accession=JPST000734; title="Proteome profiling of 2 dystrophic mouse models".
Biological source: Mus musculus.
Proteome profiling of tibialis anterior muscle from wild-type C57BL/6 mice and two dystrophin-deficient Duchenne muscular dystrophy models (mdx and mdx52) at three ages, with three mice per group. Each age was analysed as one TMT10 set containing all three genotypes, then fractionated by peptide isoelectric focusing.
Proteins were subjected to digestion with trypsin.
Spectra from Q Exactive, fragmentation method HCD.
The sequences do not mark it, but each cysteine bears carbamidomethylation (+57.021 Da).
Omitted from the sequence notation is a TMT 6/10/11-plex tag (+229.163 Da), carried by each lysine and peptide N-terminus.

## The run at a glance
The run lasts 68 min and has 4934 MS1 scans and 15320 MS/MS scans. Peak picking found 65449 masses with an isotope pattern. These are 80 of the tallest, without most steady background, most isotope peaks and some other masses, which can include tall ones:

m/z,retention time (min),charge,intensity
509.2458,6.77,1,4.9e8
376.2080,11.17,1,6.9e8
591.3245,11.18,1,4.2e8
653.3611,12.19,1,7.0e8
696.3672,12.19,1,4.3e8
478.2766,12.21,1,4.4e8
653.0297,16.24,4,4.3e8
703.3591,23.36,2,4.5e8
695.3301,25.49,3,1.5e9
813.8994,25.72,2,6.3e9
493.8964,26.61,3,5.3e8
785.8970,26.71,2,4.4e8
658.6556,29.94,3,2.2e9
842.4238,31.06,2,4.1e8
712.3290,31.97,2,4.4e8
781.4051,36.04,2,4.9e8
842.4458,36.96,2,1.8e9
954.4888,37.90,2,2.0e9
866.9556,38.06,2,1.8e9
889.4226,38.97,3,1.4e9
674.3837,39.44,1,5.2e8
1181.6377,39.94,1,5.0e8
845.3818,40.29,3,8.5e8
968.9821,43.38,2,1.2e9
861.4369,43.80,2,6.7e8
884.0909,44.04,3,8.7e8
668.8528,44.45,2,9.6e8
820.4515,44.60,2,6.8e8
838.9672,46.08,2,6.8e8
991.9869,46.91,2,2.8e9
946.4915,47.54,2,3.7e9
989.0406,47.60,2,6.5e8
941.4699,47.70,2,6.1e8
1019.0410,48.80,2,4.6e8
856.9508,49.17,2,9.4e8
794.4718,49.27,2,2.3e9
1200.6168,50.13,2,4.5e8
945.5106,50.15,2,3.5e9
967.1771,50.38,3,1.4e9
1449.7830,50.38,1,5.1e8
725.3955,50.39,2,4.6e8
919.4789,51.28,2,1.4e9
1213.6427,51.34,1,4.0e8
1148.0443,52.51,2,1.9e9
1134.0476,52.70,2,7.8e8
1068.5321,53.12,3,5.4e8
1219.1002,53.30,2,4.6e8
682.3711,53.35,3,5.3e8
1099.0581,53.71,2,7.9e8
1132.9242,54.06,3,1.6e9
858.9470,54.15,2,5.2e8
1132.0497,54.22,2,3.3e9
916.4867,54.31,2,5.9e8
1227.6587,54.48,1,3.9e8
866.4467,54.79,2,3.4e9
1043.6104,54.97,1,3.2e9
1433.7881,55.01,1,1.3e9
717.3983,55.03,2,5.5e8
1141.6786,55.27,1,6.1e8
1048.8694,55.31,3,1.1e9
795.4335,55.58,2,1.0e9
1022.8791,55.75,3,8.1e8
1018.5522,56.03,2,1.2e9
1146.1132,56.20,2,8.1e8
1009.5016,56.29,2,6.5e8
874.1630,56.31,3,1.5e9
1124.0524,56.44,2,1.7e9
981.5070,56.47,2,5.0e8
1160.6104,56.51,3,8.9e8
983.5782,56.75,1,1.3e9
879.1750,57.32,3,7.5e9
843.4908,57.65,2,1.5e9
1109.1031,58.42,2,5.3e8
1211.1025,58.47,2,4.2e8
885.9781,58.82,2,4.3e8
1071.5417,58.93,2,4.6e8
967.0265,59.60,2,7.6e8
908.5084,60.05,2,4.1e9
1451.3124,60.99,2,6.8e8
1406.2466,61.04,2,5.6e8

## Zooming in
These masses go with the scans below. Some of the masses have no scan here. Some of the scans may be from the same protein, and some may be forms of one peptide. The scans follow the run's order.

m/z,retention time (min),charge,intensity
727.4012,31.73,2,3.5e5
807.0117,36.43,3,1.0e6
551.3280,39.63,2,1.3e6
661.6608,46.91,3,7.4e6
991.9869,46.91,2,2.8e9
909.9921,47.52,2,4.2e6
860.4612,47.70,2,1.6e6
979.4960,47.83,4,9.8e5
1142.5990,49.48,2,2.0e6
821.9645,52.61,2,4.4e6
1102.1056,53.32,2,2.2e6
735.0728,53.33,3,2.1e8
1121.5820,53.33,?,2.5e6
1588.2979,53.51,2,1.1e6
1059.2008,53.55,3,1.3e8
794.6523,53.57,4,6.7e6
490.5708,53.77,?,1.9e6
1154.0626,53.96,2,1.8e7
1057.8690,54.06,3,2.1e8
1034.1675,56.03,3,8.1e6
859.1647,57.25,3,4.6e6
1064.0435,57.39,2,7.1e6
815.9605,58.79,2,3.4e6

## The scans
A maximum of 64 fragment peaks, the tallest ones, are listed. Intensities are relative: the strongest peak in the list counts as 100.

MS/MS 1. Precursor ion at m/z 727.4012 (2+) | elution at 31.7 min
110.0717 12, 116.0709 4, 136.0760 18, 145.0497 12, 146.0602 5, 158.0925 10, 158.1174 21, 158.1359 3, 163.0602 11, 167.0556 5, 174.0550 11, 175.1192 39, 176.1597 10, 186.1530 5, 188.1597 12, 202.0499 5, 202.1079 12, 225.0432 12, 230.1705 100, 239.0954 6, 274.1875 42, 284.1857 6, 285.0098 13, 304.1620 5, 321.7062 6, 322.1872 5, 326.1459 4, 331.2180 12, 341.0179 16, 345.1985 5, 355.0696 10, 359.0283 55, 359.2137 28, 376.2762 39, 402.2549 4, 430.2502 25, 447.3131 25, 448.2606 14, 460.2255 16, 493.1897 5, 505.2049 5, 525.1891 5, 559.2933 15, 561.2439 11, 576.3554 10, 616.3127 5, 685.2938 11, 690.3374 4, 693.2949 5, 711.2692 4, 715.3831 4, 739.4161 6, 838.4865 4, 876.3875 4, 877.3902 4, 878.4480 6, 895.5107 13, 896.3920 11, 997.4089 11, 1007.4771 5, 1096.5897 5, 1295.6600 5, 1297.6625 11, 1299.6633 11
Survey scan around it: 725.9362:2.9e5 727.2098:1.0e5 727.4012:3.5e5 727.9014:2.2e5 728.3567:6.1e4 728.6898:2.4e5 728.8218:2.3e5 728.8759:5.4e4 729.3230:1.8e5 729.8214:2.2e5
Candidate peptides:
- EAEGVYEAK - very strong, 99%
From: Titin (Ttn, A2ASS6)
Peak identities: 376.2762: y1, 447.3131: y2, 576.3554: y3, 739.4161: y4, 838.4865: y5, 895.5107: y6, 448.2606: y6++, 359.2137: b1, 430.2502: b2, 559.2933: b3, 616.3127: b4, 715.3831: b5, 878.4480: b6, 331.2180: a1, 402.2549: a2, 136.0760: Y immonium, 230.1705: cleaved tag

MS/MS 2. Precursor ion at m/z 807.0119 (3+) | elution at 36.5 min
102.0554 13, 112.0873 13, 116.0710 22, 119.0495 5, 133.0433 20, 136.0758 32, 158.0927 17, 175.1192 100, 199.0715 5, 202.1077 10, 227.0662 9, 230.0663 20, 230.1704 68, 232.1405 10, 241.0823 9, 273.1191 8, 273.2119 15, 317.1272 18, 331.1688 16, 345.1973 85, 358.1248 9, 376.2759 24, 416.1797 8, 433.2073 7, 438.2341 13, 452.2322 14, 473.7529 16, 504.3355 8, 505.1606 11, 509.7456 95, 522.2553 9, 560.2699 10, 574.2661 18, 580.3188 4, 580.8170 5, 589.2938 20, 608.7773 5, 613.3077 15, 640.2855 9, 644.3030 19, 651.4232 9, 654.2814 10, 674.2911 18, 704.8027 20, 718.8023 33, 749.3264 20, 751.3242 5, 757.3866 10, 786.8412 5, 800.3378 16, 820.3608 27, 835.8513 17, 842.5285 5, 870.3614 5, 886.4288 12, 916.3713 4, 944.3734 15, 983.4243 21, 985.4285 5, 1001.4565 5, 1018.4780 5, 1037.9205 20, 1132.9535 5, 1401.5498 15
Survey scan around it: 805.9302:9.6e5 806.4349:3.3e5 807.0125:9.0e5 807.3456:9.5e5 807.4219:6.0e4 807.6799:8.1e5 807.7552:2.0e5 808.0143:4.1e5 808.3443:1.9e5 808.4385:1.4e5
Candidate peptides:
- DCRLEDECEYACGVE(me)DR - strong, 85%
From: Titin (Ttn, A2ASS6)
Peak identities: 175.1192: y1, 433.2073: y3, 589.2938: y5, 749.3264: y6, 820.3608: y7, 983.4243: y8, 1401.5498: y11, 1037.9205: y16++, 345.1973: b1, 331.1688: b3++, 452.2322: b5++, 1018.4780: b6, 509.7456: b6++, 574.2661: b7++, 654.2814: b8++, 718.8023: b9++, 800.3378: b10++, 835.8513: b11++, 944.3734: b13++, 158.0927: y1-NH3, 273.1191: y2-NH3, 416.1797: y3-NH3, 644.3030: b3-NH3, 757.3866: b4-NH3, 886.4288: b5-NH3, 1001.4565: b6-NH3, 317.1272: internal CGV, 102.0554: E immonium, 112.0873: R-NH3 immonium, 133.0433: C(cam) immonium, 136.0758: Y immonium, 230.1704: cleaved tag

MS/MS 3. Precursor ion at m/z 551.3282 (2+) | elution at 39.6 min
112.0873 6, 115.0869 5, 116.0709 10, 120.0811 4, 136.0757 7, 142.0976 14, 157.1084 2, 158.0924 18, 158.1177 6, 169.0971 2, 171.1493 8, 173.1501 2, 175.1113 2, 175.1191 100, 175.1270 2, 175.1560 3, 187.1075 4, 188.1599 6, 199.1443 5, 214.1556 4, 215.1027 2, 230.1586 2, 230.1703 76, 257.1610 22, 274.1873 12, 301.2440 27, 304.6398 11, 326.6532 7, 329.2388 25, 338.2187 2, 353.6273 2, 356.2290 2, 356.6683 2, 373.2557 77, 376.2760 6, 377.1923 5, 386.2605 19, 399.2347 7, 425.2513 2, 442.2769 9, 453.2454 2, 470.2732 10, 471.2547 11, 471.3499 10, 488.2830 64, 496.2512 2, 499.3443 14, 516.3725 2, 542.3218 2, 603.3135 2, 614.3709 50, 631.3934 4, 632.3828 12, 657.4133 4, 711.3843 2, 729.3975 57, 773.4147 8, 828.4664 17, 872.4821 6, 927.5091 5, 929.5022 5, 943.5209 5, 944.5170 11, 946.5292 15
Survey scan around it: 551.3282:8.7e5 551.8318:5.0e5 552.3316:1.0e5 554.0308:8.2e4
Candidate peptides:
- VGIDN(deam)VVR - very strong, 99%
From: Titin (Ttn, A2ASS6)
Peak identities: 175.1191: y1, 274.1873: y2, 373.2557: y3, 488.2830: y4, 603.3135: y5, 773.4147: y7, 329.2388: b1, 386.2605: b2, 499.3443: b3, 614.3709: b4, 729.3975: b5, 828.4664: b6, 157.1084: y1-H2O, 158.0924: y1-NH3, 257.1610: y2-NH3, 356.2290: y3-NH3, 470.2732: y4-H2O, 471.2547: y4-NH3, 711.3843: b5-H2O, 301.2440: a1, 471.3499: a3, 542.3218: p-H2O++, 171.1493: internal VV-CO, 187.1075: internal N(deam)V-CO, 199.1443: internal VV, 215.1027: internal N(deam)V, 112.0873: R-NH3 immonium, 230.1703: cleaved tag

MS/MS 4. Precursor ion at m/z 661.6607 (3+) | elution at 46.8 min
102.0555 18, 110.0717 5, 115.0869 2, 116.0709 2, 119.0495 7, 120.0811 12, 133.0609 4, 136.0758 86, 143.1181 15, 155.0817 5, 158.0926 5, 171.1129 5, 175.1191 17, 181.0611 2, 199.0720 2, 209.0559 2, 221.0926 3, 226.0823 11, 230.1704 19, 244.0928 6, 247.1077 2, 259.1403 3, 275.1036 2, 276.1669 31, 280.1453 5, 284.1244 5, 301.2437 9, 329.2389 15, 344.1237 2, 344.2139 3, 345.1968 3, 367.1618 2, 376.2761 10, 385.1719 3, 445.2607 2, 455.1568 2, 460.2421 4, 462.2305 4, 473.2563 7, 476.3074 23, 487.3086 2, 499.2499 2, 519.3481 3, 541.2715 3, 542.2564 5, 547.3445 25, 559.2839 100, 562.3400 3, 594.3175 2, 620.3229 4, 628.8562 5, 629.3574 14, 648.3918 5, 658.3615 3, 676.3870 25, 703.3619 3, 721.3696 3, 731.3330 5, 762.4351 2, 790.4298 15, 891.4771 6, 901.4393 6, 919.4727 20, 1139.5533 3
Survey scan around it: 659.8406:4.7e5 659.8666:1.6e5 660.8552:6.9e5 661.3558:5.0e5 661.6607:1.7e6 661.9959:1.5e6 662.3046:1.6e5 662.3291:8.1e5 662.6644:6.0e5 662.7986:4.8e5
Candidate peptides:
- VFAENEYGIGDPGETR - very strong, 99%
From: Titin (Ttn, A2ASS6)
Peak identities: 175.1191: y1, 276.1669: y2, 462.2305: y4, 559.2839: y5, 280.1453: y5++, 731.3330: y7, 901.4393: y9, 329.2389: b1, 476.3074: b2, 547.3445: b3, 676.3870: b4, 790.4298: b5, 919.4727: b6, 1139.5533: b8, 158.0926: y1-NH3, 259.1403: y2-NH3, 541.2715: y5-H2O, 542.2564: y5-NH3, 301.2437: a1, 519.3481: a3, 648.3918: a4, 762.4351: a5, 891.4771: a6, 143.1181: internal GI-CO, 155.0817: internal PG, 171.1129: internal GI, 221.0926: internal YG, 226.0823: internal EN-H2O, 244.0928: internal EN, 284.1244: internal PGE, 385.1719: internal PGET, 102.0555: E immonium, 120.0811: F immonium, 136.0758: Y immonium, 230.1704: cleaved tag

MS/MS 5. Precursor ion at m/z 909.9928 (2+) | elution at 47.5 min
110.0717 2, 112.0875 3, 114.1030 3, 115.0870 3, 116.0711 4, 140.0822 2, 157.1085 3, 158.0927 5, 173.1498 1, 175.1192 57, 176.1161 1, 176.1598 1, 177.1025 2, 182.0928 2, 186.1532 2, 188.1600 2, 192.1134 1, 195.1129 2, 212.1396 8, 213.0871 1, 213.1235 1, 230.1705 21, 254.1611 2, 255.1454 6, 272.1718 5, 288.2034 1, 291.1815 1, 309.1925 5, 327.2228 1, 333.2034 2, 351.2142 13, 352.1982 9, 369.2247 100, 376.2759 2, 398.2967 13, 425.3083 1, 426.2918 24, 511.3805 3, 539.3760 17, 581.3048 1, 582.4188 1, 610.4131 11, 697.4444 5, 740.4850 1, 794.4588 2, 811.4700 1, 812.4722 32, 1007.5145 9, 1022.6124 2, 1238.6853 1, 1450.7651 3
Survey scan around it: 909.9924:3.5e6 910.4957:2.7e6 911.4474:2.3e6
Candidate peptides:
- PVLASDPLSEPDPPR - very strong, 99%
From: Titin (Ttn, A2ASS6)
Peak identities: 175.1192: y1, 272.1718: y2, 369.2247: y3, 581.3048: y5, 1007.5145: y9, 327.2228: b1, 426.2918: b2, 539.3760: b3, 610.4131: b4, 697.4444: b5, 812.4722: b6, 1022.6124: b8, 1238.6853: b10, 1450.7651: b12, 157.1085: y1-H2O, 158.0927: y1-NH3, 254.1611: y2-H2O, 255.1454: y2-NH3, 351.2142: y3-H2O, 352.1982: y3-NH3, 794.4588: b6-H2O, 398.2967: a2, 511.3805: a3, 582.4188: a4, 195.1129: internal PP, 213.0871: internal DP, 112.0875: R-NH3 immonium, 230.1705: cleaved tag

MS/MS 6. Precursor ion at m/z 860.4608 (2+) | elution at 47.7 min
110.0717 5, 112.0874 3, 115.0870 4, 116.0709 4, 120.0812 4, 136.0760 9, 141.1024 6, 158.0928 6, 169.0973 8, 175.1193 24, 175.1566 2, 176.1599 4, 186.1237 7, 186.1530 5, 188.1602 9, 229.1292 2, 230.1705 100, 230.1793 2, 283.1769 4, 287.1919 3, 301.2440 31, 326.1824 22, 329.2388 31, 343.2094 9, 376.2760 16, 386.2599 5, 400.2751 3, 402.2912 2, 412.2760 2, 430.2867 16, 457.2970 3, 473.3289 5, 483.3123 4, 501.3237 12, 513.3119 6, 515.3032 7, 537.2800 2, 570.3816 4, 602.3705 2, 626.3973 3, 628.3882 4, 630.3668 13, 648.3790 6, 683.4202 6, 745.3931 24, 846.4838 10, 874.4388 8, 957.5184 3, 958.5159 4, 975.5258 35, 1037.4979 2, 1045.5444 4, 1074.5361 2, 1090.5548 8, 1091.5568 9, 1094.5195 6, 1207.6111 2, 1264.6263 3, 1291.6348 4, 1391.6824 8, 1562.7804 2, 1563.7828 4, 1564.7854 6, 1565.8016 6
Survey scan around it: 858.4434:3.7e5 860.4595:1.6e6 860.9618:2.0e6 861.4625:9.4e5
Candidate peptides:
- VTAEN(deam)EYGIGLPAR - very strong, 99%
From: Titin (Ttn, A2ASS6)
Peak identities: 175.1193: y1, 343.2094: y3, 513.3119: y5, 626.3973: y6, 683.4202: y7, 846.4838: y8, 975.5258: y9, 1090.5548: y10, 1391.6824: y13, 329.2388: b1, 430.2867: b2, 501.3237: b3, 630.3668: b4, 745.3931: b5, 874.4388: b6, 1037.4979: b7, 1094.5195: b8, 1207.6111: b9, 1264.6263: b10, 158.0928: y1-NH3, 229.1292: y2-NH3, 326.1824: y3-NH3, 957.5184: y9-H2O, 412.2760: b2-H2O, 483.3123: b3-H2O, 301.2440: a1, 402.2912: a2, 473.3289: a3, 602.3705: a4, 141.1024: internal PA-CO, 169.0973: internal PA, 112.0874: R-NH3 immonium, 136.0760: Y immonium, 230.1705: cleaved tag, 1091.5568: y10 13C

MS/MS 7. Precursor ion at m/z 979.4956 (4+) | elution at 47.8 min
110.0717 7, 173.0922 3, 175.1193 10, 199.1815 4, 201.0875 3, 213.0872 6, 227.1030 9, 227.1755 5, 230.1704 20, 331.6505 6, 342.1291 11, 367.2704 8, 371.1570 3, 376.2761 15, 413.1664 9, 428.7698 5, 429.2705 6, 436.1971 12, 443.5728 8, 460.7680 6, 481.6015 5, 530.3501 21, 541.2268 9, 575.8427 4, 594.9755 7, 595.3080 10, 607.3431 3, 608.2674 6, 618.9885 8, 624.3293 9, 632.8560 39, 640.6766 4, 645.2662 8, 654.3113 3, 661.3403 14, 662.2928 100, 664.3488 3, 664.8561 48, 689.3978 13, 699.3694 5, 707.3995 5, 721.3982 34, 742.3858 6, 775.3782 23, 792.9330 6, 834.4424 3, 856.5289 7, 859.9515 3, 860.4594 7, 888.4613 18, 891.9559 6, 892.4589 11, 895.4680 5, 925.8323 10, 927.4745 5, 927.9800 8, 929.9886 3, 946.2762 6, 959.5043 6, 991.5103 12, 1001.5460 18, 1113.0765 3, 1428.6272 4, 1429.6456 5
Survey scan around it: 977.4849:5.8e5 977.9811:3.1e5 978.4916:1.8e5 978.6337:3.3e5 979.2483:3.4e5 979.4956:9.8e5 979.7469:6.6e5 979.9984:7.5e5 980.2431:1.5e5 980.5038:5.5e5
Candidate peptides:
- AM(ox)KDGVHDIPEDAQLETAEN(deam)SSVIIIPECTR picked at isotope +1 - moderate, 80%
- AM(ox)KDGVHDIPEDAQLETAENSSVIIIPECTR picked at isotope +2 - very weak, 5%
- AM(ox)KDGVHDIPEDAQ(deam)LETAENSSVIIIPECTR picked at isotope +1 - very weak, 5%
The extra dalton could be deamidation or an isotope peak.
From: Titin (Ttn, A2ASS6)
Peak identities (first sequence): 175.1193: y1, 436.1971: y3, 662.2928: y5, 331.6505: y5++, 775.3782: y6, 888.4613: y7, 1001.5460: y8, 460.7680: b4++, 607.3431: b7++, 664.8561: b8++, 443.5728: b8+++, 721.3982: b9++, 834.4424: b11++, 891.9559: b12++, 594.9755: b12+++, 927.4745: b13++, 991.5103: b14++, 661.3403: b14+++, 645.2662: y5-NH3, 856.5289: b4-CH4SO, 173.0922: internal TA, 199.1815: internal II-CO, 201.0875: internal AE, 227.1030: internal PE, 227.1755: internal II, 342.1291: internal PED, 413.1664: internal PEDA, 541.2268: internal PEDAQ, 654.3113: internal PEDAQL, 110.0717: H immonium, 230.1704: cleaved tag, 595.3080: b12+++ 13C, 892.4589: b12++ 13C, 927.9800: b13++ 13C

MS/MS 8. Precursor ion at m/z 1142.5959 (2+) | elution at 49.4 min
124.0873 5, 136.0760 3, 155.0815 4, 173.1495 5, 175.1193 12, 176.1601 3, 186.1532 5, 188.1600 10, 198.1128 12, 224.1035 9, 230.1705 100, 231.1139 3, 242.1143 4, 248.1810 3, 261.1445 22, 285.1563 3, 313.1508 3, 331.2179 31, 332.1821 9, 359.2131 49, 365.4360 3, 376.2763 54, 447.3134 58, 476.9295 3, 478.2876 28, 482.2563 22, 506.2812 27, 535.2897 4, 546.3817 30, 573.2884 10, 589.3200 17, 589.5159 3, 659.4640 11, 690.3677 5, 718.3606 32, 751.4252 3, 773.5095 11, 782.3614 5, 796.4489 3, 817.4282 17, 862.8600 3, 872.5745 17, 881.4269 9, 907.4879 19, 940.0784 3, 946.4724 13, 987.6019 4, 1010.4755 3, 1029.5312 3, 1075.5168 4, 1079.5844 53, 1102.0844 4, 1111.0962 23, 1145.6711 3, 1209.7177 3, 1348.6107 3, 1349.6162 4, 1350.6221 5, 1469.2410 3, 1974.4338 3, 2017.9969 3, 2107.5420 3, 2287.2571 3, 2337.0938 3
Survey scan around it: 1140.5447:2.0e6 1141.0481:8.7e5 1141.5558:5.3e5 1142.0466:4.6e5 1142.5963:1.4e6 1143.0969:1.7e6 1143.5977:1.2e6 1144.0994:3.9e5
Candidate peptides:
- EFM(ox)EVEEGTDVNIVAK - very strong, 99%
From: Titin (Ttn, A2ASS6)
Peak identities: 376.2763: y1, 447.3134: y2, 546.3817: y3, 659.4640: y4, 773.5095: y5, 872.5745: y6, 987.6019: y7, 1145.6711: y9, 359.2131: b1, 506.2812: b2, 782.3614: b4, 881.4269: b5, 1010.4755: b6, 589.3200: b3-CH4SO, 718.3606: b4-CH4SO, 817.4282: b5-CH4SO, 946.4724: b6-CH4SO, 1075.5168: b7-CH4SO, 1348.6107: b10-CH4SO, 331.2179: a1, 478.2876: a2, 230.1705: cleaved tag, 1349.6162: b10-CH4SO 13C, 1350.6221: b10-CH4SO 13C2

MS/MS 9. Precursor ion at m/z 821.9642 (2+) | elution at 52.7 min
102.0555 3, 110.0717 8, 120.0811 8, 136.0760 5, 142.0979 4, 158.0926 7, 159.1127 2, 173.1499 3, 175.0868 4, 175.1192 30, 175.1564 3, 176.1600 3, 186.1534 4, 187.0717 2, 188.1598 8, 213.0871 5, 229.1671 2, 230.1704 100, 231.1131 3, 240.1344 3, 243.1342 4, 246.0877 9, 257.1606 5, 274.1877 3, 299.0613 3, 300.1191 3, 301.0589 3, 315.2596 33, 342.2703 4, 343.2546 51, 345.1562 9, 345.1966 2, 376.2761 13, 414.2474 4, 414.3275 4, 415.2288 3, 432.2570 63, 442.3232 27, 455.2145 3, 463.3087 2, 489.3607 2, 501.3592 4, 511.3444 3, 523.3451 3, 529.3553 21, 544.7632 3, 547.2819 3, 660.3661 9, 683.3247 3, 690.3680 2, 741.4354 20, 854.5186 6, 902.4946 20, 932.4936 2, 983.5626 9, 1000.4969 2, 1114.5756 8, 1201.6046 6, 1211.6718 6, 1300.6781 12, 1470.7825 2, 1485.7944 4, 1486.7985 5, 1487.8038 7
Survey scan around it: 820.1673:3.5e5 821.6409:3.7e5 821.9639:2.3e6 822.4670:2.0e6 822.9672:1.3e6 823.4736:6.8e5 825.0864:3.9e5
Candidate peptides:
- IVSPDLQ(deam)LDASVR - very strong, 99%
From: Titin (Ttn, A2ASS6)
Peak identities: 175.1192: y1, 274.1877: y2, 432.2570: y4, 547.2819: y5, 660.3661: y6, 902.4946: y8, 1114.5756: y10, 1201.6046: y11, 1300.6781: y12, 343.2546: b1, 442.3232: b2, 529.3553: b3, 741.4354: b5, 854.5186: b6, 983.5626: b7, 1211.6718: b9, 158.0926: y1-NH3, 257.1606: y2-NH3, 414.2474: y4-H2O, 415.2288: y4-NH3, 1000.4969: y9-NH3, 511.3444: b3-H2O, 315.2596: a1, 414.3275: a2, 501.3592: a3, 187.0717: internal DA, 213.0871: internal PD, 243.1342: internal LQ(deam), 300.1191: internal SPD, 455.2145: internal PDLQ(deam), 683.3247: internal PDLQ(deam)LD, 230.1704: cleaved tag

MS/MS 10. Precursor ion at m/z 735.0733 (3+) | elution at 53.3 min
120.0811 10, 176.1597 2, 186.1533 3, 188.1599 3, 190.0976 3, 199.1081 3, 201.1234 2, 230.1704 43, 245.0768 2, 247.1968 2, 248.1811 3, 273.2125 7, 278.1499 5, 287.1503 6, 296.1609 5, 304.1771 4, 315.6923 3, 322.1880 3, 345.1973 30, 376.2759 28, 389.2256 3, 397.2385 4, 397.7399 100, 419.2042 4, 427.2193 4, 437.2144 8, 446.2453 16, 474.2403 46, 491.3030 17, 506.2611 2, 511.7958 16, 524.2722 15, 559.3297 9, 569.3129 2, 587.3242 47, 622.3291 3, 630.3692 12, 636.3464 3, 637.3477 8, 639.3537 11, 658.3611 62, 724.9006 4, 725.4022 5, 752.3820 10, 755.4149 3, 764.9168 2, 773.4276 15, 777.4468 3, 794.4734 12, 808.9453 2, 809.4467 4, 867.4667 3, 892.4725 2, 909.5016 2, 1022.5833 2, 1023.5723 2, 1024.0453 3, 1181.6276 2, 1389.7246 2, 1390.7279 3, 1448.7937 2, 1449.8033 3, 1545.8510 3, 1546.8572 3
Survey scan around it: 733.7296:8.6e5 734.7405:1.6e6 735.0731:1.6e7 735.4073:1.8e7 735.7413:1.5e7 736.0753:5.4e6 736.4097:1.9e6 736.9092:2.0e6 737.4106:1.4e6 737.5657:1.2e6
Candidate peptides:
- DELAPPTLDLDFRDK - very strong, 99%
From: Titin (Ttn, A2ASS6)
Peak identities: 376.2759: y1, 491.3030: y2, 794.4734: y4, 397.7399: y4++, 909.5016: y5, 1022.5833: y6, 511.7958: y6++, 569.3129: y7++, 1448.7937: y10, 724.9006: y10++, 1545.8510: y11, 773.4276: y11++, 808.9453: y12++, 345.1973: b1, 474.2403: b2, 587.3242: b3, 658.3611: b4, 755.4149: b5, 1181.6276: b9, 315.6923: y3-NH3++, 777.4468: y4-NH3, 389.2256: y4-NH3++, 892.4725: y5-NH3, 764.9168: y11-NH3++, 446.2453: a2, 559.3297: a3, 630.3692: a4, 199.1081: internal PT, 278.1499: internal PPT-H2O, 296.1609: internal PPT, 304.1771: internal FR, 419.2042: internal DFR, 427.2193: internal PTLD, 524.2722: internal PPTLD, 120.0811: F immonium, 230.1704: cleaved tag, 725.4022: y10++ 13C, 809.4467: y12++ 13C, 1449.8033: y10 13C, 1546.8572: y11 13C

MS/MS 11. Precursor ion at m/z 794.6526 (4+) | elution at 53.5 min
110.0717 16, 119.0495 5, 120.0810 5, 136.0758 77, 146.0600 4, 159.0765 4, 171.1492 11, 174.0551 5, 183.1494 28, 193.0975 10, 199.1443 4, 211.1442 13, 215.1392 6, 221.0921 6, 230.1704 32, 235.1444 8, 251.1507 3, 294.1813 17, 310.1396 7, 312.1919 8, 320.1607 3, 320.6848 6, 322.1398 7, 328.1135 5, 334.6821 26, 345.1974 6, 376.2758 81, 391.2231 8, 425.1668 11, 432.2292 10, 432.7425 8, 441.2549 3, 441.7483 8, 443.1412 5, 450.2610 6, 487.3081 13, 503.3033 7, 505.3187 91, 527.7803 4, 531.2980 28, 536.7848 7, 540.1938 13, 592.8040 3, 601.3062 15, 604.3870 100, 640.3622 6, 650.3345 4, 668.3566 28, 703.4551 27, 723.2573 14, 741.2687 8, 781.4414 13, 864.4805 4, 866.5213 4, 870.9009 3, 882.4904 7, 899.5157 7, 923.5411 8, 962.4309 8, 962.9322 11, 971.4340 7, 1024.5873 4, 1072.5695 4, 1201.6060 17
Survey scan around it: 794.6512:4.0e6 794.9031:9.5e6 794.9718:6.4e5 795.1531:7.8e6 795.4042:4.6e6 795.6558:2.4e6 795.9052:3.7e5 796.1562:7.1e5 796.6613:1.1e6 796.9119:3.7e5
Candidate peptides:
- DSVHLTW(kyn)EPPDDDGGSPLTGYVVEK - strong, 90%
From: Titin (Ttn, A2ASS6)
Peak identities: 376.2758: y1, 505.3187: y2, 604.3870: y3, 703.4551: y4, 866.5213: y5, 923.5411: y6, 1024.5873: y7, 345.1974: b1, 432.2292: b2, 531.2980: b3, 668.3566: b4, 334.6821: b4++, 781.4414: b5, 391.2231: b5++, 882.4904: b6, 441.7483: b6++, 1072.5695: b7, 536.7848: b7++, 1201.6060: b8, 601.3062: b8++, 870.9009: b13++, 971.4340: b16++, 487.3081: y2-H2O, 294.1813: y3-NH3++, 864.4805: b6-H2O, 432.7425: b6-H2O++, 527.7803: b7-H2O++, 962.4309: b16-H2O++, 503.3033: a3, 640.3622: a4, 159.0765: internal TG, 171.1492: internal VV-CO, 183.1494: internal PL-CO, 193.0975: internal GY-CO, 199.1443: internal VV, 211.1442: internal PL, 215.1392: internal LT, 221.0921: internal GY, 251.1507: internal HL, 310.1396: internal PPD, 312.1919: internal PLT, 320.1607: internal GYV, 322.1398: internal TGY, 328.1135: internal PDD, 425.1668: internal PPDD, 443.1412: internal PDDD, 540.1938: internal PPDDD, 110.0717: H immonium, 136.0758: Y immonium, 230.1704: cleaved tag, 962.9322: b16-H2O++ 13C

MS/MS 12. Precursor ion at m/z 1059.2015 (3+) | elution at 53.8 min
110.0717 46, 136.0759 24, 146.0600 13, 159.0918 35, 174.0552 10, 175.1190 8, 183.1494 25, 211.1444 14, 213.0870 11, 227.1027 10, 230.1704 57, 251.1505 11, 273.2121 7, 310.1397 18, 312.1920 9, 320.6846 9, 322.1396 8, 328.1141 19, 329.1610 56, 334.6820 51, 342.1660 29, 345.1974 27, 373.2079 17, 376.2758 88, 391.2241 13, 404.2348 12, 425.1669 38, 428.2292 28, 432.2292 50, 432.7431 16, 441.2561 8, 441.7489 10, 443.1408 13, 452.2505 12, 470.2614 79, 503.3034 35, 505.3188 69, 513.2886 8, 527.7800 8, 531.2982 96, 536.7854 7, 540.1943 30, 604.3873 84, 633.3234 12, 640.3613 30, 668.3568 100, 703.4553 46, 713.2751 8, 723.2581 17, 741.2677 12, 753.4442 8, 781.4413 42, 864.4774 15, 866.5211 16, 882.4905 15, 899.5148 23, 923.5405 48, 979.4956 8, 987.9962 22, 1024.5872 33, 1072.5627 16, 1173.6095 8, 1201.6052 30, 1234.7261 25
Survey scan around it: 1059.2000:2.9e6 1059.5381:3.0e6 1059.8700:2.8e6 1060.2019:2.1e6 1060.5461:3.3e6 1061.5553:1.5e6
Same neutral mass as scan 11, at another charge and at about the same time. Shared peaks include that scan's b8, y1, y2, y3, y4, y5, y6 and y7.
Candidate peptides:
- DSVHLTW(kyn)EPPDDDGGSPLTGYVVEK - strong, 90%
From: Titin (Ttn, A2ASS6)
Peak identities: 376.2758: y1, 505.3188: y2, 604.3873: y3, 703.4553: y4, 866.5211: y5, 923.5405: y6, 1024.5872: y7, 1234.7261: y9, 987.9962: y17++, 345.1974: b1, 432.2292: b2, 531.2982: b3, 668.3568: b4, 334.6820: b4++, 781.4413: b5, 391.2241: b5++, 882.4905: b6, 441.7489: b6++, 1072.5627: b7, 536.7854: b7++, 1201.6052: b8, 513.2886: b3-H2O, 864.4774: b6-H2O, 432.7431: b6-H2O++, 527.7800: b7-H2O++, 404.2348: a2, 503.3034: a3, 640.3613: a4, 753.4442: a5, 1173.6095: a8, 183.1494: internal PL-CO, 211.1444: internal PL, 213.0870: internal PD, 227.1027: internal EP, 251.1505: internal HL, 310.1397: internal PPD, 312.1920: internal PLT, 322.1396: internal TGY, 328.1141: internal PDD, 425.1669: internal PPDD, 443.1408: internal PDDD, 540.1943: internal PPDDD, 110.0717: H immonium, 136.0759: Y immonium, 159.0918: W immonium, 230.1704: cleaved tag

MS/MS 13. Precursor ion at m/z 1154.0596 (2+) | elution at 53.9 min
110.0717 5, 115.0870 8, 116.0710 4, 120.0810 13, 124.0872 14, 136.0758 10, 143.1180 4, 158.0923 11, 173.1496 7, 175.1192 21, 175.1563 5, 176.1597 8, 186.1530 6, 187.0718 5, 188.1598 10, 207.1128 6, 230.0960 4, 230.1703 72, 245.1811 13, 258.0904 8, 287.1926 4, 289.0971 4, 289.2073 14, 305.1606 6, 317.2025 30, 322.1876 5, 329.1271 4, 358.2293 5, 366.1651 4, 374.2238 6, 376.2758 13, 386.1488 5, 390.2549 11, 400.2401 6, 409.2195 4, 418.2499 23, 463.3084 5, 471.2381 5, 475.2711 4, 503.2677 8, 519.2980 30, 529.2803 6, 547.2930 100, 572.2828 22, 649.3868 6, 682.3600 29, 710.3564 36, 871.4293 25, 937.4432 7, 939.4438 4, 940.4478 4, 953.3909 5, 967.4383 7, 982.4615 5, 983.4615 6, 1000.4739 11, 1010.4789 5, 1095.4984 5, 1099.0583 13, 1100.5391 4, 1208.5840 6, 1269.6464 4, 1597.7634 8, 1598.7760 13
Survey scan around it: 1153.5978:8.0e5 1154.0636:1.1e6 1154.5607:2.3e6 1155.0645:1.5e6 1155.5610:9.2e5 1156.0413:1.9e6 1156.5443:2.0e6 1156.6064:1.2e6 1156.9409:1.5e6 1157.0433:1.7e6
Candidate peptides:
- STEYPCAGLVEGLEYSFR - very strong, 99%
From: Titin (Ttn, A2ASS6)
Peak identities: 175.1192: y1, 322.1876: y2, 409.2195: y3, 572.2828: y4, 871.4293: y7, 1000.4739: y8, 1269.6464: y11, 1597.7634: y14, 317.2025: b1, 418.2499: b2, 547.2930: b3, 710.3564: b4, 967.4383: b6, 1095.4984: b8, 1208.5840: b9, 158.0923: y1-NH3, 305.1606: y2-NH3, 982.4615: y8-H2O, 400.2401: b2-H2O, 529.2803: b3-H2O, 289.2073: a1, 390.2549: a2, 519.2980: a3, 682.3600: a4, 939.4438: a6, 187.0718: internal EG, 230.0960: internal PC-CO, 258.0904: internal PC, 289.0971: internal CAG, 329.1271: internal PCA, 386.1488: internal PCAG, 120.0810: F immonium, 136.0758: Y immonium, 230.1703: cleaved tag, 940.4478: a6 13C, 983.4615: y8-H2O 13C, 1598.7760: y14 13C

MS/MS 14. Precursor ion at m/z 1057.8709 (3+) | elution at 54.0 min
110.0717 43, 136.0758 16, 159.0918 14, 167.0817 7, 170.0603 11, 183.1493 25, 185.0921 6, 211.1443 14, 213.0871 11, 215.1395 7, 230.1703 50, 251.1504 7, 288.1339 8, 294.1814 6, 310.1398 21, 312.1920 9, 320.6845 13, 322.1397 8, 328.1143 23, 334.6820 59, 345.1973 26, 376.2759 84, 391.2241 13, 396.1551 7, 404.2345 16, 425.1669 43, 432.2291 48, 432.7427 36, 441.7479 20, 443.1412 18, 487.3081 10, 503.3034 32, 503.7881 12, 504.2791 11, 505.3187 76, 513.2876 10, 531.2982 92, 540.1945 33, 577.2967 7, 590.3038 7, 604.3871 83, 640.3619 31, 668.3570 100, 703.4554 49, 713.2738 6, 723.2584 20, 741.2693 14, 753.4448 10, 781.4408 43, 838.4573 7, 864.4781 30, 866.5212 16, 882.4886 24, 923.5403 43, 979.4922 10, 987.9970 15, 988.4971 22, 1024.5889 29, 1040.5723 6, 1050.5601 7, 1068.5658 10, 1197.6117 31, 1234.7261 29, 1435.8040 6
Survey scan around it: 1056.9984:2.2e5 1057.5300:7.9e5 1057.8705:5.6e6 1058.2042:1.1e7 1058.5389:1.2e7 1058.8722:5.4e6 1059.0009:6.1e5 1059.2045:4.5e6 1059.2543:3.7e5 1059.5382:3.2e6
Relative to scan 11, this peptide measures about 3.99 Da lighter. Shared peaks include scan 11's b6++, y1, y2, y3, y4, y5, y6 and y7. Moved by the same mass: scan 11's b7 to 1068.5658, b8 to 1197.6117.
Candidate peptides:
- DSVHLTWEPPDDDGGSPLTGYVVEK - very strong, 99%
From: Titin (Ttn, A2ASS6)
Peak identities: 376.2759: y1, 505.3187: y2, 604.3871: y3, 703.4554: y4, 866.5212: y5, 923.5403: y6, 1024.5889: y7, 1234.7261: y9, 1435.8040: y12, 987.9970: y17++, 345.1973: b1, 432.2291: b2, 531.2982: b3, 668.3570: b4, 334.6820: b4++, 781.4408: b5, 391.2241: b5++, 882.4886: b6, 441.7479: b6++, 1068.5658: b7, 1197.6117: b8, 487.3081: y2-H2O, 294.1814: y3-NH3++, 503.7881: y7-H2O++, 504.2791: y7-NH3++, 979.4922: y17-NH3++, 513.2876: b3-H2O, 864.4781: b6-H2O, 432.7427: b6-H2O++, 1050.5601: b7-H2O, 590.3038: b8-H2O++, 404.2345: a2, 503.3034: a3, 640.3619: a4, 753.4448: a5, 1040.5723: a7, 167.0817: internal SP-H2O, 183.1493: internal PL-CO, 185.0921: internal SP, 211.1443: internal PL, 213.0871: internal PD, 215.1395: internal LT, 251.1504: internal HL, 288.1339: internal TW, 310.1398: internal PPD, 312.1920: internal PLT, 322.1397: internal TGY, 328.1143: internal PDD, 425.1669: internal PPDD, 443.1412: internal PDDD, 540.1945: internal PPDDD, 110.0717: H immonium, 136.0758: Y immonium, 159.0918: W immonium, 230.1703: cleaved tag, 988.4971: y17++ 13C

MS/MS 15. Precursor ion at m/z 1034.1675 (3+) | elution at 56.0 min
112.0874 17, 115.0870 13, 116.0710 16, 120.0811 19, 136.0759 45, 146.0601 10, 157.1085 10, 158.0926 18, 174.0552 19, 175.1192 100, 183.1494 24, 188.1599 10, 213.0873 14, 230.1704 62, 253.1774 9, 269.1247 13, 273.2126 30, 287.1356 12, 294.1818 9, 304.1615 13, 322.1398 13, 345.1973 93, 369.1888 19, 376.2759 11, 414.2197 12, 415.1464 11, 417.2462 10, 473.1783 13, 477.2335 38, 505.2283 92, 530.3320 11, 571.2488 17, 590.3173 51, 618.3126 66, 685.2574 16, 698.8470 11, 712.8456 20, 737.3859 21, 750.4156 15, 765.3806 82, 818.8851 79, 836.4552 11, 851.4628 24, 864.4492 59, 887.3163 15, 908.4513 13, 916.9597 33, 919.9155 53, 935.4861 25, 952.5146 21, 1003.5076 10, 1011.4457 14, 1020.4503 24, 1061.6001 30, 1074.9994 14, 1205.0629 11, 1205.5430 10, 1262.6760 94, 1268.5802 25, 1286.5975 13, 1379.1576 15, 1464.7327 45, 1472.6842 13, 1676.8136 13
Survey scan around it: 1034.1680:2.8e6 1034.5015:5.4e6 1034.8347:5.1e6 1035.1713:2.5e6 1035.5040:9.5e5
Candidate peptides:
- DCIFVAW(diox)DRPDSDGGSPITGYLIER - strong, 90%
From: Titin (Ttn, A2ASS6)
Peak identities: 175.1192: y1, 304.1615: y2, 417.2462: y3, 530.3320: y4, 750.4156: y6, 851.4628: y7, 1061.6001: y9, 1262.6760: y12, 1464.7327: y14, 1676.8136: y16, 916.9597: y17++, 345.1973: b1, 505.2283: b2, 618.3126: b3, 765.3806: b4, 864.4492: b5, 935.4861: b6, 1268.5802: b8, 712.8456: b9++, 818.8851: b11++, 919.9155: b13++, 1020.4503: b16++, 157.1085: y1-H2O, 158.0926: y1-NH3, 287.1356: y2-NH3, 908.4513: y17-NH3++, 1074.9994: y19-NH3++, 1011.4457: b16-H2O++, 477.2335: a2, 590.3173: a3, 737.3859: a4, 836.4552: a5, 213.0873: internal PD, 322.1398: internal TGY, 369.1888: internal DRP, 415.1464: internal PDSD, 112.0874: R-NH3 immonium, 120.0811: F immonium, 136.0759: Y immonium, 230.1704: cleaved tag

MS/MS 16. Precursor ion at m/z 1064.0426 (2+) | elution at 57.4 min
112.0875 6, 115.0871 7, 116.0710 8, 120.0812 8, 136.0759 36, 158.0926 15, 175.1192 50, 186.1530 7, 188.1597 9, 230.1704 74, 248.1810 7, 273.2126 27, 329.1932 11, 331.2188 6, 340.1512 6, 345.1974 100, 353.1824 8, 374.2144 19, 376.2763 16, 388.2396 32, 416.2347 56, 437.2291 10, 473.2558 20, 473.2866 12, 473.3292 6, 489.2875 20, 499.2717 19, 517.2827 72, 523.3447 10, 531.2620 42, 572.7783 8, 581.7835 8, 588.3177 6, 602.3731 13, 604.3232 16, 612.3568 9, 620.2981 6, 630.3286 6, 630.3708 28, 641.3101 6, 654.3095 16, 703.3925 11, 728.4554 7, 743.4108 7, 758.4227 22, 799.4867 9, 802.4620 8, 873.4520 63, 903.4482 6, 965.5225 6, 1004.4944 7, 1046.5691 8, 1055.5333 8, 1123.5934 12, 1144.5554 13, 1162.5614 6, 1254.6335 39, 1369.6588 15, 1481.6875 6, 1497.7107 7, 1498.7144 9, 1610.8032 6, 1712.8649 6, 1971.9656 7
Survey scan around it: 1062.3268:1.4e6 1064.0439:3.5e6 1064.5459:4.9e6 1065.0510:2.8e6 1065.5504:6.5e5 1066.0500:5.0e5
Candidate peptides:
- DATLQDMGTYVVMVGAAR - very strong, 99%
From: Titin (Ttn, A2ASS6)
Peak identities: 175.1192: y1, 374.2144: y4, 473.2866: y5, 604.3232: y6, 703.3925: y7, 802.4620: y8, 965.5225: y9, 1123.5934: y11, 1254.6335: y12, 1369.6588: y13, 1497.7107: y14, 1610.8032: y15, 345.1974: b1, 416.2347: b2, 517.2827: b3, 630.3708: b4, 758.4227: b5, 873.4520: b6, 1004.4944: b7, 1162.5614: b9, 158.0926: y1-NH3, 499.2717: b3-H2O, 612.3568: b4-H2O, 1144.5554: b9-H2O, 388.2396: a2, 489.2875: a3, 602.3731: a4, 1055.5333: p-NH3++, 112.0875: R-NH3 immonium, 136.0759: Y immonium, 230.1704: cleaved tag, 1498.7144: y14 13C

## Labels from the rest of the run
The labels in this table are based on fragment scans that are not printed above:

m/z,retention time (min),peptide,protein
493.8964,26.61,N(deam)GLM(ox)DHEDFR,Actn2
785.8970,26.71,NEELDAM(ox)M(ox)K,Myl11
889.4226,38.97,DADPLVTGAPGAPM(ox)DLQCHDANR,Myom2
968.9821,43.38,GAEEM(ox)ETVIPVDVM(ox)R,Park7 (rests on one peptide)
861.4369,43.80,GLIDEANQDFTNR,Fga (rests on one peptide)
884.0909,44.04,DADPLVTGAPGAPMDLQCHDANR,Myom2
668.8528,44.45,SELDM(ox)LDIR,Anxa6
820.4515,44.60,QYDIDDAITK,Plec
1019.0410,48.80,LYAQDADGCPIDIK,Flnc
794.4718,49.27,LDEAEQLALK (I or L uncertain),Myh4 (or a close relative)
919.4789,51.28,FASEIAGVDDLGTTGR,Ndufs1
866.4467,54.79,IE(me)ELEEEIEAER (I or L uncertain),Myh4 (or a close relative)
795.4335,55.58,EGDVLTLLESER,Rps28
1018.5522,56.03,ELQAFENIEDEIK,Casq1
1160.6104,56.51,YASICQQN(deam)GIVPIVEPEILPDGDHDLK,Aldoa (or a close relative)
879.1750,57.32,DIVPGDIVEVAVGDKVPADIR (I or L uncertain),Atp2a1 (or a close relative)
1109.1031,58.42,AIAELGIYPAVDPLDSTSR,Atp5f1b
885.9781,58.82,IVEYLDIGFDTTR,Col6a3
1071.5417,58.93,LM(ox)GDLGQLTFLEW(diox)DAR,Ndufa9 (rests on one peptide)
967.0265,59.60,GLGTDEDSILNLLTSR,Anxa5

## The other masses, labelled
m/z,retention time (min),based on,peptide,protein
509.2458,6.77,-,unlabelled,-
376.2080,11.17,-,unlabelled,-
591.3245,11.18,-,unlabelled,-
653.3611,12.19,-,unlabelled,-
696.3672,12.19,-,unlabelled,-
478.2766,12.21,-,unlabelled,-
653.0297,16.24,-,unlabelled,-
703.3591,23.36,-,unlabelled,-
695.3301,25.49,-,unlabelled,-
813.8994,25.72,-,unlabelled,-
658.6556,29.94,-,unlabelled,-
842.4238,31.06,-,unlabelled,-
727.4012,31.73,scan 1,EAEGVYEAK,Ttn
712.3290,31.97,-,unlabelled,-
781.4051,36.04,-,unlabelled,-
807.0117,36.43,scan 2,DCRLEDECEYACGVE(me)DR,Ttn
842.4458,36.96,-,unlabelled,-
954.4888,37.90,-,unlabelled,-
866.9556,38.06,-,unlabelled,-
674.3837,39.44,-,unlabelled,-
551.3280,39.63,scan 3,VGIDN(deam)VVR,Ttn
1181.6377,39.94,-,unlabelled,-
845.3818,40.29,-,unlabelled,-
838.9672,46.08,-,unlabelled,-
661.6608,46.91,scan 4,VFAENEYGIGDPGETR,Ttn
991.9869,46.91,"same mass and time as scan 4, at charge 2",VFAENEYGIGDPGETR,Ttn
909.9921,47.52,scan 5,PVLASDPLSEPDPPR,Ttn
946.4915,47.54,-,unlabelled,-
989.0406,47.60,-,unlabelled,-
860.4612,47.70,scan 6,VTAEN(deam)EYGIGLPAR,Ttn
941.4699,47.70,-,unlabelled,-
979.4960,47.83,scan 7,AM(ox)KDGVHDIPEDAQLETAEN(deam)SSVIIIPECTR picked at isotope +1 (uncertain),Ttn
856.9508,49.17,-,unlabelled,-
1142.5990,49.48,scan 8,EFM(ox)EVEEGTDVNIVAK,Ttn
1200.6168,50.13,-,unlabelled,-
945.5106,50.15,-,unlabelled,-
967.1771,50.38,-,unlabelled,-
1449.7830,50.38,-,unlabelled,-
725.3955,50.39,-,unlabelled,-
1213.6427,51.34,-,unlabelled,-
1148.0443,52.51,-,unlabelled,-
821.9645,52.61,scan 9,IVSPDLQ(deam)LDASVR,Ttn
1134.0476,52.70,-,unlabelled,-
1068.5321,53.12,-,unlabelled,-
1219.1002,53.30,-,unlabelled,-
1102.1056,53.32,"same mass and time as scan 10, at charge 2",DELAPPTLDLDFRDK,Ttn
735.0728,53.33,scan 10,DELAPPTLDLDFRDK,Ttn
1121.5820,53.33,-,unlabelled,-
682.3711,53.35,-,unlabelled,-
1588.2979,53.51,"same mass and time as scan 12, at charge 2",DSVHLTW(kyn)EPPDDDGGSPLTGYVVEK,Ttn
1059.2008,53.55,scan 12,DSVHLTW(kyn)EPPDDDGGSPLTGYVVEK,Ttn
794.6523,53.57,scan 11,DSVHLTW(kyn)EPPDDDGGSPLTGYVVEK,Ttn
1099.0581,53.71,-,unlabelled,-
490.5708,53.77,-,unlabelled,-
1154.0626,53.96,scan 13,STEYPCAGLVEGLEYSFR,Ttn
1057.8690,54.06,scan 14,DSVHLTWEPPDDDGGSPLTGYVVEK,Ttn
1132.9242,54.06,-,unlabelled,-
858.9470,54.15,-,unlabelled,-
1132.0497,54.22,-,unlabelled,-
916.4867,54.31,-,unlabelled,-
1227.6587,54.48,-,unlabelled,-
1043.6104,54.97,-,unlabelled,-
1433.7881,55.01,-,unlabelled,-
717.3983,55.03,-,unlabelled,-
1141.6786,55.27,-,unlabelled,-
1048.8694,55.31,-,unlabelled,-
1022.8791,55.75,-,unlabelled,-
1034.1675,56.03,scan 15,DCIFVAW(diox)DRPDSDGGSPITGYLIER,Ttn
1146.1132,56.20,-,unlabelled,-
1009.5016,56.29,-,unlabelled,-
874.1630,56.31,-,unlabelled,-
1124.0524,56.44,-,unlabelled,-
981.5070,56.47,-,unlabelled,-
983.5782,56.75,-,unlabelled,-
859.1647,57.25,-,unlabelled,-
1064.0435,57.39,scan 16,DATLQDMGTYVVMVGAAR,Ttn
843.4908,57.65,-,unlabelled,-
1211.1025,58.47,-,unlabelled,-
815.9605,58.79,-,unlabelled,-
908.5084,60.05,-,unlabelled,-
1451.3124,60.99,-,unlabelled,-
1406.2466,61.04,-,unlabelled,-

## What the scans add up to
- Scans 1, 2, 3, 4, 5, 6, 7, 8, 9, 10, 11, 12, 13, 14, 15 and 16: 14 peptides of Titin (Ttn, A2ASS6). These scans cover residues 14401-14418, 14672-14688, 15291-15315, 17642-17672, 17913-17928, 18308-18320, 18602-18616, 20432-20439, 20578-20592, 20675-20683, 20895-20919, 20937-20954, 21649-21664 and 24896-24909 of its 35213 residues.